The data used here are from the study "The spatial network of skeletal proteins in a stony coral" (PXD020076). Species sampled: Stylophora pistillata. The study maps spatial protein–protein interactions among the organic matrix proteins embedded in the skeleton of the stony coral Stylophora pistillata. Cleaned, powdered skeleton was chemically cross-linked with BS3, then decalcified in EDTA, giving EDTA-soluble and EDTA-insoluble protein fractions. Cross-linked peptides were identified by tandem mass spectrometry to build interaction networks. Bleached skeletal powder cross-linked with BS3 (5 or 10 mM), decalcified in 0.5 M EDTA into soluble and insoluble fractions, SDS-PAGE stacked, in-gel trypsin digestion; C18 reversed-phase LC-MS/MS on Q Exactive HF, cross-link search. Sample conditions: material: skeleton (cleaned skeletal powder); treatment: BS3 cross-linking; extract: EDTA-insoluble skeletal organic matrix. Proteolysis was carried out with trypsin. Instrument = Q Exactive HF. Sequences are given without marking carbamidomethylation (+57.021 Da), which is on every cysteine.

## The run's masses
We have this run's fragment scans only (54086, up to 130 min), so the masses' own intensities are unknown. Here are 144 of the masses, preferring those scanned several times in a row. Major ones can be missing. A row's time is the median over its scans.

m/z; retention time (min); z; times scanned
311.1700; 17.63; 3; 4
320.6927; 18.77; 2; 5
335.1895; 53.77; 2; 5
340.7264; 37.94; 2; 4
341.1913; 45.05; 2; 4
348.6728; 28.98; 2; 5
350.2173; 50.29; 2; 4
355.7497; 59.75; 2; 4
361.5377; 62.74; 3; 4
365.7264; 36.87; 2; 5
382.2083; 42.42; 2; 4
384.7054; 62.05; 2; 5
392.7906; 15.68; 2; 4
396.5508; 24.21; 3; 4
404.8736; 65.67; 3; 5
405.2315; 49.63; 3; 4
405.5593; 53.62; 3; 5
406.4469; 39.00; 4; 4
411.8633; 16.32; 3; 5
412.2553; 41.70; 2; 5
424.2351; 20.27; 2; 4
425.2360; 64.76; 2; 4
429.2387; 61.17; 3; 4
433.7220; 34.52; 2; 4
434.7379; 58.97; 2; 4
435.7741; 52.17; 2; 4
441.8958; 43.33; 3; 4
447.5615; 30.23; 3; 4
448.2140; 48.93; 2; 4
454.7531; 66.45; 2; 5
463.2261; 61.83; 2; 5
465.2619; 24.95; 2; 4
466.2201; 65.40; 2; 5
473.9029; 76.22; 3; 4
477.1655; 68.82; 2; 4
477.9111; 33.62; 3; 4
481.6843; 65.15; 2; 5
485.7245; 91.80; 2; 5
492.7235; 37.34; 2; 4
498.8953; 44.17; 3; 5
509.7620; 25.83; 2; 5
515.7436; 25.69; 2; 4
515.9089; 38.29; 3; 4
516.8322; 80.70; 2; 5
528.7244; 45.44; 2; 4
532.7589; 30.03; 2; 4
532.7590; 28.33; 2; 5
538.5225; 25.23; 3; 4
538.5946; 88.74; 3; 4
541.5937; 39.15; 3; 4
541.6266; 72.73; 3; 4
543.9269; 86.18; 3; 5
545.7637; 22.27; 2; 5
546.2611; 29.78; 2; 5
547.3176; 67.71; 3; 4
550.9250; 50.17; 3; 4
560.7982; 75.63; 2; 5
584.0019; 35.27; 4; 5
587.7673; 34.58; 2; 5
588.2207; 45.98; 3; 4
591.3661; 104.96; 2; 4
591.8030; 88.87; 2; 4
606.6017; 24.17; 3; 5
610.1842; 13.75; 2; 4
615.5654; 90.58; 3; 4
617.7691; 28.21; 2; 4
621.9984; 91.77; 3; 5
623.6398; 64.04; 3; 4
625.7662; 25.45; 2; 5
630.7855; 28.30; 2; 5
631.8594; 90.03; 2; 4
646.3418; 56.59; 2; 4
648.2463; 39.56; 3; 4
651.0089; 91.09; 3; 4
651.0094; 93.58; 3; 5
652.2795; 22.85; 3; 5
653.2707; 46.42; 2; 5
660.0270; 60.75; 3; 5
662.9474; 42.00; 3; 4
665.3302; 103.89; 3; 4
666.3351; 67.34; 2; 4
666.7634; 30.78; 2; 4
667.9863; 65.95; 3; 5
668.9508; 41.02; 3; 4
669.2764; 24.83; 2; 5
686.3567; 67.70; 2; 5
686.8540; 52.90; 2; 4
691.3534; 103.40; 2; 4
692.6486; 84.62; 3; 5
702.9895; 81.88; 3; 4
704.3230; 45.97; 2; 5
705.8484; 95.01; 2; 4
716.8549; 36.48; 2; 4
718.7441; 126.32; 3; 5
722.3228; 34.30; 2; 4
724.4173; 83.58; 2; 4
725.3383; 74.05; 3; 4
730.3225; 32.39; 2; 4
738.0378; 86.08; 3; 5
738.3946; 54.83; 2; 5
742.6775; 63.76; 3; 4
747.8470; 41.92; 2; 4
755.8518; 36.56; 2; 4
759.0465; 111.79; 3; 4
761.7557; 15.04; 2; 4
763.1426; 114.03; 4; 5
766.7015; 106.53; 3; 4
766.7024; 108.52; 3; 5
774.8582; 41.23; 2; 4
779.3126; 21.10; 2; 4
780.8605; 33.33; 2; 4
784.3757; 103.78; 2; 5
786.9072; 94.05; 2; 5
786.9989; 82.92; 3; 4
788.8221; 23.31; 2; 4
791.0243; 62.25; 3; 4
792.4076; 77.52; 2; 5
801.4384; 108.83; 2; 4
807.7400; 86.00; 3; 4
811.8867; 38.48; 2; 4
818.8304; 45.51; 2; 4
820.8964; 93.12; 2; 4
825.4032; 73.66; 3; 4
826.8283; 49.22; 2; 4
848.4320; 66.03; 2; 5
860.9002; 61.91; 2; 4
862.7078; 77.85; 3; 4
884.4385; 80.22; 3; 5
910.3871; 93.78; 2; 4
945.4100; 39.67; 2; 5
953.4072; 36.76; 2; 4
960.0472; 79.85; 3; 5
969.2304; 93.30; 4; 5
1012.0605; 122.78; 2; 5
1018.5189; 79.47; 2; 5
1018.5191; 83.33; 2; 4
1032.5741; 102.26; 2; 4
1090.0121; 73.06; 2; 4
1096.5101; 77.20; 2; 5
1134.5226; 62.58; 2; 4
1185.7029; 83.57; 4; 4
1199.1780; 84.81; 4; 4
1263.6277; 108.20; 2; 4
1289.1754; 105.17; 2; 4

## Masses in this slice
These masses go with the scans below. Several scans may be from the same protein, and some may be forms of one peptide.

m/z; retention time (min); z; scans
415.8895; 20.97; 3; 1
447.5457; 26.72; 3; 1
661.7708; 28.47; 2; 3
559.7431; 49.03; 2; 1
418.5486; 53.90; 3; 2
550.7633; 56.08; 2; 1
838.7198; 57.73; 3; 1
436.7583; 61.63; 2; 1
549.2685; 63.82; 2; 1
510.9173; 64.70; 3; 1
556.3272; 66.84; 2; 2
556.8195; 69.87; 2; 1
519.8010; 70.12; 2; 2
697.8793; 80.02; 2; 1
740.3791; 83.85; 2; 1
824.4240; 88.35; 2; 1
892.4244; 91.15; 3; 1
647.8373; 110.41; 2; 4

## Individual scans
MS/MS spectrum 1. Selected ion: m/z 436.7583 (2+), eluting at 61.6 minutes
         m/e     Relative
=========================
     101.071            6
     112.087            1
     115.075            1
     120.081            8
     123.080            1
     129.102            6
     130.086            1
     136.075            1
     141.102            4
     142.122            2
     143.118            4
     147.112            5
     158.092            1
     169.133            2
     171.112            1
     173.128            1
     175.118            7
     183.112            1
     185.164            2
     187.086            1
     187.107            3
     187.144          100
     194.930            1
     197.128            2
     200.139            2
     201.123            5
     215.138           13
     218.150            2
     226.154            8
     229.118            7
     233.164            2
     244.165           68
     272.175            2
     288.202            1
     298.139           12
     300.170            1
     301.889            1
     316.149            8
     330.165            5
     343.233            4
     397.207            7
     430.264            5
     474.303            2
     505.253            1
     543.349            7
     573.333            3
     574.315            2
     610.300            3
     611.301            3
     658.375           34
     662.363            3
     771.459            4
Marked peaks: a2 187.144, y2 244.165, y6 658.375, b2 215.138, internal-DLS-H2O 298.139, y2-H2O 226.154, internal-DLS 316.149, y5 543.349, internal-LD 229.118, y1-H2O 129.102, y1 147.112, internal-LS 201.123, b3 330.165, y4 430.264, y3 343.233, y7 771.459, internal-SV 187.107, y5^2+ 272.175, b2-H2O 197.128, internal-LS-CO 173.128, y1-NH3 130.086, internal-LS-H2O 183.112
Shortlist:
* TLDLSVPK (confidence 0.99)

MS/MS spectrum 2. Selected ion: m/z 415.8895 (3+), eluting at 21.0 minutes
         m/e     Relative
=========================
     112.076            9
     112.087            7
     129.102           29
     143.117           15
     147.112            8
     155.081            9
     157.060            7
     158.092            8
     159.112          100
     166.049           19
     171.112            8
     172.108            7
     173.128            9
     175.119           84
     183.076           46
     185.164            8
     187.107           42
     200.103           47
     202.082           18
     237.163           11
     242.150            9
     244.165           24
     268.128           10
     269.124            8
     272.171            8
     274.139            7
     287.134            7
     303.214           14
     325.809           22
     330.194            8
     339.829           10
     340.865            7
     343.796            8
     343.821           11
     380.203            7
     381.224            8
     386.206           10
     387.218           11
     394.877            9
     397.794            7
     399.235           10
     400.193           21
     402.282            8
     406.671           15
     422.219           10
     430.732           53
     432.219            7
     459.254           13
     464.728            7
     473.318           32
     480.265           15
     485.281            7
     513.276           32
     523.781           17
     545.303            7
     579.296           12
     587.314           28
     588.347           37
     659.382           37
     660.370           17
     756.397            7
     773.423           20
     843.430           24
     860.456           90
Marked peaks: internal-SV-CO 159.112, y8 860.456, y1 175.119, y8^2+ 430.732, b2 200.103, b2-NH3 183.076, internal-SV 187.107, y6 659.382, y5 588.347, y4 473.318, y8-NH3 843.430, y7 773.423, internal-SN 202.082, y10^2+ 523.781, internal-AV-CO 143.117, y9^2+ 480.265, y2 303.214, y11-NH3^2+ 579.296, y4^2+ 237.163, y7^2+ 387.218, y8-NH3^2+ 422.219, b4 386.206, internal-AV 171.112, y6^2+ 330.194, y3 402.282, y1-NH3 158.092, b3-H2O 269.124, internal-SVS 274.139, immonium R-NH3 112.087, a2 172.108, b3 287.134, y7-NH3 756.397
Shortlist:
* AQSVSNADAVKR (confidence 0.99)

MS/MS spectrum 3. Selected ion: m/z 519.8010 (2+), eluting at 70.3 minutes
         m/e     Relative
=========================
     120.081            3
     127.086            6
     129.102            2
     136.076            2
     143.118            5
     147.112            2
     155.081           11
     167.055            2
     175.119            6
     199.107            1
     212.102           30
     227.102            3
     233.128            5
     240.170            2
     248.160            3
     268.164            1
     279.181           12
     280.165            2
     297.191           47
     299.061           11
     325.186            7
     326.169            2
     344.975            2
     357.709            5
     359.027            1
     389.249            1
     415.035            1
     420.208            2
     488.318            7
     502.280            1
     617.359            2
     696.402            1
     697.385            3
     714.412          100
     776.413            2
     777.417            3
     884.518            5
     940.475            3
Marked peaks: y6 714.412, a4 297.191, b3 212.102, b2 155.081, b4 325.186, y4 488.318, a2 127.086, y1 175.119, y8 884.518, y6^2+ 357.709, y6-NH3 697.385, internal-PE 227.102, y5 617.359, internal-PEV 326.169, y3 389.249, internal-PE-CO 199.107, y6-H2O 696.402, internal-PGI 268.164
Shortlist:
* GPGIPEVTLR (confidence 0.99)

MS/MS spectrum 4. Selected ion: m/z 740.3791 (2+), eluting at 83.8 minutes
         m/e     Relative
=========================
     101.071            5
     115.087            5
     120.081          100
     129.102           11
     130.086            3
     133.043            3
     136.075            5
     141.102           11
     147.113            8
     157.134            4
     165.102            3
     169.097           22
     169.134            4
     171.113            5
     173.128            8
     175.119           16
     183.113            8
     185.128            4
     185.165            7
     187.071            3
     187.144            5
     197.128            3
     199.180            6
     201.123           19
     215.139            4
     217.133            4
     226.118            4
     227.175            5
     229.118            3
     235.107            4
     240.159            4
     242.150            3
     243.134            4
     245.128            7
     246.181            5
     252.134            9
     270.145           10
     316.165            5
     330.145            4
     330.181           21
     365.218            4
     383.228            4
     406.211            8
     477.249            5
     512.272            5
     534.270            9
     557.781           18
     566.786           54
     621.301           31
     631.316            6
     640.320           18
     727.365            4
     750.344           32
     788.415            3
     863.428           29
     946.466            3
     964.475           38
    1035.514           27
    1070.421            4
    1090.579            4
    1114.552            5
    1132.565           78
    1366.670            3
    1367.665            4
Marked peaks: immonium F 120.081, y11 1132.565, y11^2+ 566.786, y9 964.475, y7 750.344, y6 621.301, y8 863.428, y10 1035.514, internal-PA 169.097, b3-H2O 330.181, b2 201.123, y12^2+ 640.320, y11-H2O^2+ 557.781, internal-PA-CO 141.102, y1-H2O 129.102, internal-PAT 270.145, internal-PAT-H2O 252.134, y5 534.270, a2 173.128, b2-H2O 183.113, y1 147.113, y3 406.211, internal-FP 245.128, y12-H2O^2+ 631.316, internal-FPA 316.165, internal-PATLE 512.272, y2 246.181, y11-H2O 1114.552, internal-TL-CO 187.144, y4 477.249, internal-FP-CO 217.133, internal-TL 215.139, internal-PATL 383.228, y13 13C 1367.665, internal-SF 235.107, internal-LE 243.134, immonium C(cam) 133.043, y13 1366.670, y1-NH3 130.086, y9-H2O 946.466, internal-TL-H2O 197.128
Shortlist:
* LSFPATLESGACVK (confidence 0.99)

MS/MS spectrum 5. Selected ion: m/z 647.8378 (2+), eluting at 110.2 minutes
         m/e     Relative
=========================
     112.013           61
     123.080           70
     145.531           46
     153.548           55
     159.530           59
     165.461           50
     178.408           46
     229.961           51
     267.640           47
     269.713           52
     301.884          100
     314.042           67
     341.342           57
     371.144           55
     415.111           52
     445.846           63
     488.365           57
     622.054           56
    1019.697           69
Marked peaks: no assignments
Shortlist: no confident match

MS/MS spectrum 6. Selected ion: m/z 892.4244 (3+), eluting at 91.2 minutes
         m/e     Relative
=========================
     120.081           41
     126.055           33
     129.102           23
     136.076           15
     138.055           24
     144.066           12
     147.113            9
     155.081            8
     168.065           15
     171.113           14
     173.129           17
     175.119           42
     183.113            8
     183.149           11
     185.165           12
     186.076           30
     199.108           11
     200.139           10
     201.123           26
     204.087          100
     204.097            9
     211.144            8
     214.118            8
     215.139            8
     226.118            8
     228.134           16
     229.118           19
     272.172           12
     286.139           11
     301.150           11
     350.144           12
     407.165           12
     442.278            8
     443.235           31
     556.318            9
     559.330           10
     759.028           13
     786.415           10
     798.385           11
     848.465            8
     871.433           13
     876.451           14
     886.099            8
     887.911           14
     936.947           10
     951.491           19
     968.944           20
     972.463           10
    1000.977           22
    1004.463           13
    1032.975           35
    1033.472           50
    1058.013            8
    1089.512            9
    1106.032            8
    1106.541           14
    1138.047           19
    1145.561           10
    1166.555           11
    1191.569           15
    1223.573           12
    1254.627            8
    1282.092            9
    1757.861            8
Marked peaks: y17^2+ 13C 1033.472, y1 175.119, immonium F 120.081, y17^2+ 1032.975, a2 201.123, y17-CH4SO^2+ 1000.977, y15^2+ 968.944, b2 229.118, y19^2+ 1138.047, y22-CH4SO^2+ 1191.569, immonium Y 136.076, y16^2+ 1004.463, y22^2+ 1223.573, y20^2+ 1166.555, b3 286.139, y4 559.330, y15-CH4SO^2+ 936.947, y16-CH4SO^2+ 972.463, y18^2+ 1089.512
Shortlist:
* LN(+0.98)GGGPLGAYNENYM(+15.99)AFTLDEVRR isolated at M+1 (confidence 0.90)

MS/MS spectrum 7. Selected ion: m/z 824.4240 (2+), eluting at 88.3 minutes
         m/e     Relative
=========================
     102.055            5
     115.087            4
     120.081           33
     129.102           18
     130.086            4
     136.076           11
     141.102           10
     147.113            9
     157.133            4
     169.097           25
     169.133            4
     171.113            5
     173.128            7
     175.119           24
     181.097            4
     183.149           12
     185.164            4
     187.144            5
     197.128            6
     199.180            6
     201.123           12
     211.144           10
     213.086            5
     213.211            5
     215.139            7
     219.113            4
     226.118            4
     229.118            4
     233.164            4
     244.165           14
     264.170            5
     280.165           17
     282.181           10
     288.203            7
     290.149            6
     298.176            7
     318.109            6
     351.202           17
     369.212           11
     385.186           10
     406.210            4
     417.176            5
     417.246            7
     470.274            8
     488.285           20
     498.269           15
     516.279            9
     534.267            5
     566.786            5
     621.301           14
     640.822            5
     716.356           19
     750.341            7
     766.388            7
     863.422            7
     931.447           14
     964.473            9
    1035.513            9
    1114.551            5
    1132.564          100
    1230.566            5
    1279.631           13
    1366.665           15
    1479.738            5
Compared with scan 4, the neutral mass is about 168.09 Da heavier. Recurring here: scan 4's y6, y7, y8, y9, y10, y11, y11^2+ and y13. Shifted by that mass: that scan's b2 to 369.212 (b4 here).
Marked peaks: y11 1132.564, immonium F 120.081, b2 169.097, a5 488.285, y1-H2O 129.102, internal-PLS-H2O 280.165, b4-H2O 351.202, y13 1366.665, b5-H2O 498.269, y6 621.301, y12 1279.631, internal-PL-CO 183.149, internal-LS 201.123, b4 369.212, b3 282.181, internal-PL 211.144, a2 141.102, b5 516.279, y9 964.473, y10 1035.513, y1 147.113, internal-TL 215.139, y7 750.341, internal-PLS 298.176, internal-LS-CO 173.128, y8 863.422, internal-TL-H2O 197.128, y14 1479.738, internal-TL-CO 187.144, b3-H2O 264.170, y11^2+ 566.786, y5 534.267, y11-H2O 1114.551, immonium E 102.055, y3 406.210, y1-NH3 130.086
Shortlist:
* APLSFPATLESGACVK (confidence 0.99)

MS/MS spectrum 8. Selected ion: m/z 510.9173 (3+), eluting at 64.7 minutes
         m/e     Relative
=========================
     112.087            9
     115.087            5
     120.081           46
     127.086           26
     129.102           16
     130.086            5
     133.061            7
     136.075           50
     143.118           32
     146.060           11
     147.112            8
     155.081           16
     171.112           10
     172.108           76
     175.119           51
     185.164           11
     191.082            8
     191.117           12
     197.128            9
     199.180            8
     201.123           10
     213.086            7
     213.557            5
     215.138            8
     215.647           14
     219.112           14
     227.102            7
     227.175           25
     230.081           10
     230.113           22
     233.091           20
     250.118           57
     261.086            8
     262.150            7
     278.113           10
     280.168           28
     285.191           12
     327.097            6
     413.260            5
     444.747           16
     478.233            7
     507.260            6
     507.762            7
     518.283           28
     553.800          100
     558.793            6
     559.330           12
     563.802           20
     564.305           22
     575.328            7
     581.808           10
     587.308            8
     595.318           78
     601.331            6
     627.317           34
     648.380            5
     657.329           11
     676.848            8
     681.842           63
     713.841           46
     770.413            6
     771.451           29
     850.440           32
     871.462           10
Marked peaks: y9^2+ 553.800, y10-CH4SO^2+ 595.318, a2 250.118, y1 175.119, immonium Y 136.075, immonium F 120.081, y10^2+ 627.317, y8^2+ 518.283, y4^2+ 280.168, y7^2+ 444.747, y3^2+ 215.647, y4 559.330, y5-NH3 657.329, b2 278.113, y7-NH3 871.462, immonium R-NH3 112.087, b2-NH3 261.086, y6-NH3 770.413, y3-NH3 413.260
Shortlist:
* NYM(+15.99)AFTLDEVRR (confidence 0.99)

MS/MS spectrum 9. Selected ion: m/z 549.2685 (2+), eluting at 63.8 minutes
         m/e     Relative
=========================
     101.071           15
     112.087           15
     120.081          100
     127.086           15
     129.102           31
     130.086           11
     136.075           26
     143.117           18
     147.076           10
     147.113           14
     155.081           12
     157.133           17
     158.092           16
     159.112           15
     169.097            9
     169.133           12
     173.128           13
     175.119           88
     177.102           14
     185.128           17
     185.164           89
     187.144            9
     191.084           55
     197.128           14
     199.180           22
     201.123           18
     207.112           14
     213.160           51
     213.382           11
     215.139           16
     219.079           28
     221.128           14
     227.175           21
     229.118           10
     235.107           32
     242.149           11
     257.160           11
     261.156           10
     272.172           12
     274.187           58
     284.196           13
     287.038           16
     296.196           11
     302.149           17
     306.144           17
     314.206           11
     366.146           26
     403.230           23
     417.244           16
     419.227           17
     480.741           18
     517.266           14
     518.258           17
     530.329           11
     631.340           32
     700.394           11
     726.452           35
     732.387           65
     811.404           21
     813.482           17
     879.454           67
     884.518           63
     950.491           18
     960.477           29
Marked peaks: immonium F 120.081, y1 175.119, y7 879.454, y6 732.387, y2 274.187, a2 191.084, y5 631.340, b2 219.079, b3 366.146, y3 403.230, y8 950.491, y4 518.258, b3-CH4SO 302.149, y1-NH3 158.092, immonium R-NH3 112.087, parent-CH4SO^2+ 517.266, b2-CH4SO 155.081, y2-NH3 257.160
Shortlist:
* M(+15.99)AFTLDEVR (confidence 0.99)

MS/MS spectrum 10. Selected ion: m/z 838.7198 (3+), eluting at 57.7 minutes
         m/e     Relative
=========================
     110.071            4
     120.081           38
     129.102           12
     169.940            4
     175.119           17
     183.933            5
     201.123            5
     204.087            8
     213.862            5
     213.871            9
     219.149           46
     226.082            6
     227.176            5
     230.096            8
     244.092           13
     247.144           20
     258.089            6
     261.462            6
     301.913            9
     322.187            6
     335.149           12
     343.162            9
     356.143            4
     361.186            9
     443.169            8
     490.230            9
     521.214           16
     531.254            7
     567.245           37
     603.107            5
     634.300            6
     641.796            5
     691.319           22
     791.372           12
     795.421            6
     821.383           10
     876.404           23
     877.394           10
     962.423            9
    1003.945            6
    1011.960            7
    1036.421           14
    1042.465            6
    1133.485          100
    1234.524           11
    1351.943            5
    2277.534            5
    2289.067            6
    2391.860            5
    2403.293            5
Marked peaks: immonium F 120.081, y8 876.404, y6 691.319, y1 175.119, y4 521.214, y9 1036.421, y2 335.149, b7 877.394, internal-NEV 343.162, y5 634.300
Shortlist:
* FLNEVNCKSSGQICGQGLGECR isolated at M+1 (confidence 0.90)

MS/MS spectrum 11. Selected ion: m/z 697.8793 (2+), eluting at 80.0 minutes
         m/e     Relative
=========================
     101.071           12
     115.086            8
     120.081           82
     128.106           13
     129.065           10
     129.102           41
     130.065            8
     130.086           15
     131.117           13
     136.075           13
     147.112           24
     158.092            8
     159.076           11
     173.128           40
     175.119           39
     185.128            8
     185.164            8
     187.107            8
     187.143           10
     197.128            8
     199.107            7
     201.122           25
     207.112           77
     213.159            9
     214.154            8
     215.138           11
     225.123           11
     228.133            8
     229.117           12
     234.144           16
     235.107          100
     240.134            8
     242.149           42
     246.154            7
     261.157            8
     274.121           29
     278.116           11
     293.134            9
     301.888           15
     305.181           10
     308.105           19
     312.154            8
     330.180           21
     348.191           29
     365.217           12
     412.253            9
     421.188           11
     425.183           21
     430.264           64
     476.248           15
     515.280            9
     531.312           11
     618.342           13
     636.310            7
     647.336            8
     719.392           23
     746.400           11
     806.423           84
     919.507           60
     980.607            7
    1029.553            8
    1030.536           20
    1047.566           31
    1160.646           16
Marked peaks: b2 235.107, y8 806.423, immonium F 120.081, a2 207.112, y4 430.264, y9 919.507, internal-LQ 242.149, y1-H2O 129.102, internal-LS-CO 173.128, y10 1047.566, b3 348.191, internal-LS 201.122, y1 147.112, y7 719.392, b3-H2O 330.180, y10-NH3 1030.536, y11 1160.646, y1-NH3 130.086, b4 476.248, y6 618.342, immonium Q 101.071, y5 531.312, y4-H2O 412.253, y10-H2O^2+ 515.280, internal-LQ-CO 214.154, internal-FL 261.157, internal-SV 187.107, y10-H2O 1029.553, internal-TP 199.107
Shortlist:
* SFLQLSTSTPSVK (confidence 0.99)

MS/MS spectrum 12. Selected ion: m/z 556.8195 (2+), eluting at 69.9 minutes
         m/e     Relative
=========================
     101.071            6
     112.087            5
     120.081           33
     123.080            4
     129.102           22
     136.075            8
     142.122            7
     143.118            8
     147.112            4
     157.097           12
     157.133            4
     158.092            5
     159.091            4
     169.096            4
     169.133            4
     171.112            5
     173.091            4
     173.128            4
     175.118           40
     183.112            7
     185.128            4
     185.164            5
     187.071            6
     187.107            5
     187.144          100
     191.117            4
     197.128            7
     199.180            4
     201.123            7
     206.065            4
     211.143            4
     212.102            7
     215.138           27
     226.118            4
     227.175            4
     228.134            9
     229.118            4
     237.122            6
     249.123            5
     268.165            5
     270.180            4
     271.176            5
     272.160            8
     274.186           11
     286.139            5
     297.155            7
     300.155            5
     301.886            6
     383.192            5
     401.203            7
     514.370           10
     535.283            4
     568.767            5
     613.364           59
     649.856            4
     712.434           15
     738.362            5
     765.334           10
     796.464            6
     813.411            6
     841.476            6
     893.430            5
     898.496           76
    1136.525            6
Marked peaks: a2 187.144, y8 898.496, y5 613.364, y1 175.118, b2 215.138, y6 712.434, y2 274.186, internal-LG-CO 143.118, b3 272.160, internal-Q(+0.98)V-CO 201.123, b2-H2O 197.128, b4 401.203, y7 841.476, internal-GQ(+0.98) 187.071, y1-NH3 158.092, internal-LG 171.112, internal-LGQ(+0.98) 300.155, internal-GQ(+0.98)V 286.139, b4-H2O 383.192, immonium R-NH3 112.087, internal-Q(+0.98)V 229.118, internal-PI 211.143
Shortlist:
* TLGQ(+0.98)VPIEVR (confidence 0.99)

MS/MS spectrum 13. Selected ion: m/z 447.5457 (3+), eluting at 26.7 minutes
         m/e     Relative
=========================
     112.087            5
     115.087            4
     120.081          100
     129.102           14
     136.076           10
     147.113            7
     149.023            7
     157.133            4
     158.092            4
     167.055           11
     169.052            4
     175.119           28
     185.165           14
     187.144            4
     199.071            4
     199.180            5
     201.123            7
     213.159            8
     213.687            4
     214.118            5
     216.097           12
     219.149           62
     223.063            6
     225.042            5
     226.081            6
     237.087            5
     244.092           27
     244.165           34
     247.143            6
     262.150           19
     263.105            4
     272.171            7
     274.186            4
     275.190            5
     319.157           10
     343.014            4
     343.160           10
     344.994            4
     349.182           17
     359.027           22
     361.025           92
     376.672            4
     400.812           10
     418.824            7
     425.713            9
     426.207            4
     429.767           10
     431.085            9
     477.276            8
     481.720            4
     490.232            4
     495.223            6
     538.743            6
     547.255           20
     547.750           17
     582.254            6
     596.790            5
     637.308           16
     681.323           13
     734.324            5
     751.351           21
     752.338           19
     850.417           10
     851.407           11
Marked peaks: immonium F 120.081, a2 219.149, y1 175.119, internal-NE 244.092, y6 752.338, y2 262.150, y9^2+ 547.750, y3 349.182, y5 637.308, internal-NE-CO 216.097, y7 851.407, internal-VNE 343.160, y5^2+ 319.157, y4 477.276, b2 247.143, y9-H2O^2+ 538.743, internal-NE-H2O 226.081, y6-H2O 734.324, internal-VN 214.118, immonium R-NH3 112.087, y1-NH3 158.092, b4 490.232, y6^2+ 376.672, y7^2+ 426.207, y8-H2O^2+ 481.720
Shortlist:
* FVNEVS(+27.99)CKSSR (confidence 0.90)

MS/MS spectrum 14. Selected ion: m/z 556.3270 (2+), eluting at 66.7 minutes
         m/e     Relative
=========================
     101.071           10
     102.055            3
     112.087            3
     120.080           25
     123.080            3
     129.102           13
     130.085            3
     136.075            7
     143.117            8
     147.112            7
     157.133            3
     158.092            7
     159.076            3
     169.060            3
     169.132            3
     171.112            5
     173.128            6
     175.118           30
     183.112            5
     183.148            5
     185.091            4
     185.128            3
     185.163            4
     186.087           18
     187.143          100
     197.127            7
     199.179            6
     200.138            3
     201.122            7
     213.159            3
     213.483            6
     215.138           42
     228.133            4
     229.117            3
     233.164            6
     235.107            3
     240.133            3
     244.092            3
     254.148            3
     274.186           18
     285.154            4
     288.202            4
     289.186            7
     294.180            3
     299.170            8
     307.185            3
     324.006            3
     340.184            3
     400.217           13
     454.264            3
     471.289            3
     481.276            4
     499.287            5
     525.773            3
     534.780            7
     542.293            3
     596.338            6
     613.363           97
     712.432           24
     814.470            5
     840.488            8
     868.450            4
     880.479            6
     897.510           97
Against scan 12, this peptide measures about 0.98 Da lighter. Shared peaks include that scan's b2, y1, y2, y5 and y6. Shifted by that mass: that scan's b4 to 400.217, y7 to 840.488, y8 to 897.510.
Marked peaks: a2 187.143, y5 613.363, y8 897.510, b2 215.138, y1 175.118, y6 712.432, internal-GQ 186.087, y2 274.186, b4 400.217, immonium Q 101.071, internal-LG-CO 143.117, y7 840.488, internal-LGQ 299.170, internal-EV-CO 201.122, b2-H2O 197.127, y1-NH3 158.092, y8-NH3 880.479, b6 596.338, internal-LG 171.112, b5 499.287, internal-QV 228.133, internal-GQV 285.154, b5-H2O 481.276, y5^2+ 307.185, immonium E 102.055, internal-EV 229.117, b3-H2O 254.148, immonium R-NH3 112.087, internal-QV-CO 200.138, internal-PIE 340.184, a5 471.289
Shortlist:
* TLGQVPIEVR (confidence 0.99)

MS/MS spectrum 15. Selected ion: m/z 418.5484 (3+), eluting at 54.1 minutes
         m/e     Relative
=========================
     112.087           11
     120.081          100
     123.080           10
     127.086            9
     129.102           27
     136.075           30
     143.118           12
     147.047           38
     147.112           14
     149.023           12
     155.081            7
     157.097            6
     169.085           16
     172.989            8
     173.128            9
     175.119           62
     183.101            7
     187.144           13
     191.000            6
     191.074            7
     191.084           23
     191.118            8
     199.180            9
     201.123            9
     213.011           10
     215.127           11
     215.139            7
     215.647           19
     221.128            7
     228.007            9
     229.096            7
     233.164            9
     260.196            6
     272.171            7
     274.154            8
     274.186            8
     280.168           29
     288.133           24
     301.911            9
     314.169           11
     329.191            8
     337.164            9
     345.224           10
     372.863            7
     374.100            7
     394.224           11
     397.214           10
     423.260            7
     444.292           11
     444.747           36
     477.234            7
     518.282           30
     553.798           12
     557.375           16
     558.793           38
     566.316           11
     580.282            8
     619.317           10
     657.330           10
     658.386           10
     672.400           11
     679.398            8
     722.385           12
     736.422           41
Relative to scan 8, this peptide measures about 277.11 Da lighter. Shared peaks include scan 8's y1, y3^2+, y4^2+, y7^2+, y8^2+ and y9^2+.
Marked peaks: immonium F 120.081, y1 175.119, y7^2+ 444.747, y8^2+ 518.282, y4^2+ 280.168, a2 191.084, y3^2+ 215.647, y9^2+ 553.798, y6^2+ 394.224, immonium R-NH3 112.087, parent-CH4SO^3+ 397.214, y5-NH3 657.330, b5 580.282, b2-CH4SO 155.081, internal-FTLD 477.234
Shortlist:
* M(+15.99)AFTLDEVRR (confidence 0.99)

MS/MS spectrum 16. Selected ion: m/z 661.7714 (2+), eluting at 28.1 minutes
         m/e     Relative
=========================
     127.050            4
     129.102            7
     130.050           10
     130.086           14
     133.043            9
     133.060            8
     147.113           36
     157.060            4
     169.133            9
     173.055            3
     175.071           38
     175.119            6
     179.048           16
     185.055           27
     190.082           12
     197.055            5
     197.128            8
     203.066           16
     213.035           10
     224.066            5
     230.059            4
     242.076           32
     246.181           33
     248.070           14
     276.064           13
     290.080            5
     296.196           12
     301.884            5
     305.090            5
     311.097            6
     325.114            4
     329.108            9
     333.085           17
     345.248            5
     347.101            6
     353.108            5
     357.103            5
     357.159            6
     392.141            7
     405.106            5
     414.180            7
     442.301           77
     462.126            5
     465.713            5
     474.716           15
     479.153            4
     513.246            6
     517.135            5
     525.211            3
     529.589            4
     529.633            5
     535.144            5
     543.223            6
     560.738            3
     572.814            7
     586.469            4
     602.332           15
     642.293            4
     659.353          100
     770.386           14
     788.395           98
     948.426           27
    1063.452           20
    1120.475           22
Marked peaks: y6 659.353, y7 788.395, y4 442.301, a2 175.071, y1 147.113, y2 246.181, b3-H2O 242.076, b2-H2O 185.055, y8 948.426, y10 1120.475, y9 1063.452, internal-GN(+0.98)C 333.085, b2 203.066, y5 602.332, y8^2+ 474.716, y7-H2O 770.386, y1-NH3 130.086, internal-N(+0.98)C-CO 248.070, internal-N(+0.98)C 276.064, internal-PVV 296.196, internal-PV-CO 169.133, immonium C(cam) 133.043, internal-PV 197.128, internal-GCPV 414.180, y1-H2O 129.102, internal-CEG 347.101, internal-CPV 357.159, b5 535.144, b5-H2O 517.135, internal-GN(+0.98)CE 462.126, y3 345.248, y8-H2O^2+ 465.713, b4-H2O 357.103, internal-N(+0.98)CE 405.106, internal-CE 290.080, y10^2+ 560.738, internal-GN(+0.98) 173.055
Shortlist:
* DSGN(+0.98)CEGCPVVK (confidence 0.99)

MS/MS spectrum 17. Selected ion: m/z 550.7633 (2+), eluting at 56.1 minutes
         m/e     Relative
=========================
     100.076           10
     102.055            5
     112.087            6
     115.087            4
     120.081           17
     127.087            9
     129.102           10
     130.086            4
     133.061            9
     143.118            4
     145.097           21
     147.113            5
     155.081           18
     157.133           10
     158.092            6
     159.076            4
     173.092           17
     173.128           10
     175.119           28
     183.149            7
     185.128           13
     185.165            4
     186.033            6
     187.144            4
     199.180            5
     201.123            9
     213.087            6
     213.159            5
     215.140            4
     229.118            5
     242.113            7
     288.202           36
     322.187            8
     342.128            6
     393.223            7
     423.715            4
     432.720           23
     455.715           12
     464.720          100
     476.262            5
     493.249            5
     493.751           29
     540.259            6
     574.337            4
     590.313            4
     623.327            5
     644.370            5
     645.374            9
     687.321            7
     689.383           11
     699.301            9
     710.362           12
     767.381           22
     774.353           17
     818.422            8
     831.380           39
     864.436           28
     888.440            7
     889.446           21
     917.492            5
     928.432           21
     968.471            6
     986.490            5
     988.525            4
Marked peaks: y8^2+ 464.720, y7 831.380, y8-CH4SO 864.436, y1 175.119, y8-CH4SO^2+ 432.720, y7-CH4SO 767.381, y8 928.432, a2 145.097, b2-H2O 155.081, immonium F 120.081, b2 173.092, y6 774.353, y8-H2O^2+ 455.715, y6-CH4SO 710.362, y2 322.187, internal-PGS 242.113, y5 687.321, y3 393.223, y4 540.259, y1-NH3 158.092, immonium R-NH3 112.087, y4-CH4SO 476.262, y5-CH4SO 623.327
Shortlist:
* ATPGSFM(+15.99)AFR (confidence 0.99)

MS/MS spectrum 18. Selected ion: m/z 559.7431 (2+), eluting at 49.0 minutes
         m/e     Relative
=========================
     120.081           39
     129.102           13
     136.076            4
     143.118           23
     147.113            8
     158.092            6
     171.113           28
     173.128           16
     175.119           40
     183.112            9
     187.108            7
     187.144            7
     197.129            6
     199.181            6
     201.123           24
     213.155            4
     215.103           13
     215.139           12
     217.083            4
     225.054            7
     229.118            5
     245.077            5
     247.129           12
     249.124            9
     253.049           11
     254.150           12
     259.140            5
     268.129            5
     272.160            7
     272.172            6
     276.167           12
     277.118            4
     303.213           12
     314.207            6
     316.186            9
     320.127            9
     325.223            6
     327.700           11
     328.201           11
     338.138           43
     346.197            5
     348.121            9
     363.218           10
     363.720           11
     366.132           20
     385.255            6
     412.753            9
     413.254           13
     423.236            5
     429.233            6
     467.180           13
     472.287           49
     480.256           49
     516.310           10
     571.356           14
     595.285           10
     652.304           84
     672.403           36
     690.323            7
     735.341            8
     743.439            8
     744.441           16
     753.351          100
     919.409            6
Marked peaks: no assignments
Shortlist: unknown

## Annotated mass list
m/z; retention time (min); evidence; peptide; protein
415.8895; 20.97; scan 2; AQSVSNADAVKR; CD109
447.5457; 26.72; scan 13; FVNEVS(+27.99)CKSSR; Uncharacterized protein (A0A2B4RVF2)
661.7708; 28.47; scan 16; DSGN(+0.98)CEGCPVVK; Uncharacterized protein (A0A2B4RVF2)
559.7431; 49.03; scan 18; unlabelled; -
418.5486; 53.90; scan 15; M(+15.99)AFTLDEVRR; Uncharacterized protein (A0A2B4RVF2)
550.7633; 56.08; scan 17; ATPGSFM(+15.99)AFR; CD109
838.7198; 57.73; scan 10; FLNEVNCKSSGQICGQGLGECR isolated at M+1; a variant or close relative of Uncharacterized protein (A0A2B4RVF2)
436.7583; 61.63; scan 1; TLDLSVPK; CD109
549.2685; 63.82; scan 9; M(+15.99)AFTLDEVR; Uncharacterized protein (A0A2B4RVF2)
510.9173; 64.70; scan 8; NYM(+15.99)AFTLDEVRR; Uncharacterized protein (A0A2B4RVF2)
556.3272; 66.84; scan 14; TLGQVPIEVR; CD109
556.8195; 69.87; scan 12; TLGQ(+0.98)VPIEVR; CD109
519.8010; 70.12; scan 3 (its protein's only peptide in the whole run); GPGIPEVTLR; DPP4 (rests on one peptide)
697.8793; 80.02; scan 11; SFLQLSTSTPSVK; CD109
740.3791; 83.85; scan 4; LSFPATLESGACVK; Uncharacterized protein (A0A2B4RVF2)
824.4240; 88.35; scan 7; APLSFPATLESGACVK; Uncharacterized protein (A0A2B4RVF2)
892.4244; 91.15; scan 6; LN(+0.98)GGGPLGAYNENYM(+15.99)AFTLDEVRR isolated at M+1; Uncharacterized protein (A0A2B4RVF2)
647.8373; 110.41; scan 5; unlabelled; -

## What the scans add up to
- Scans 1, 2, 11, 12, 14 and 17: 5 peptides of CD109 antigen (CD109, A0A2B4SN98). These scans cover residues 456-468, 579-588, 861-882 and 912-919 of its 1499 residues.
- Scans 4, 6, 7, 8, 9, 10, 13, 15 and 16: 9 peptides of Uncharacterized protein (AWC38_SpisGene13927, A0A2B4RVF2) or of its close relatives.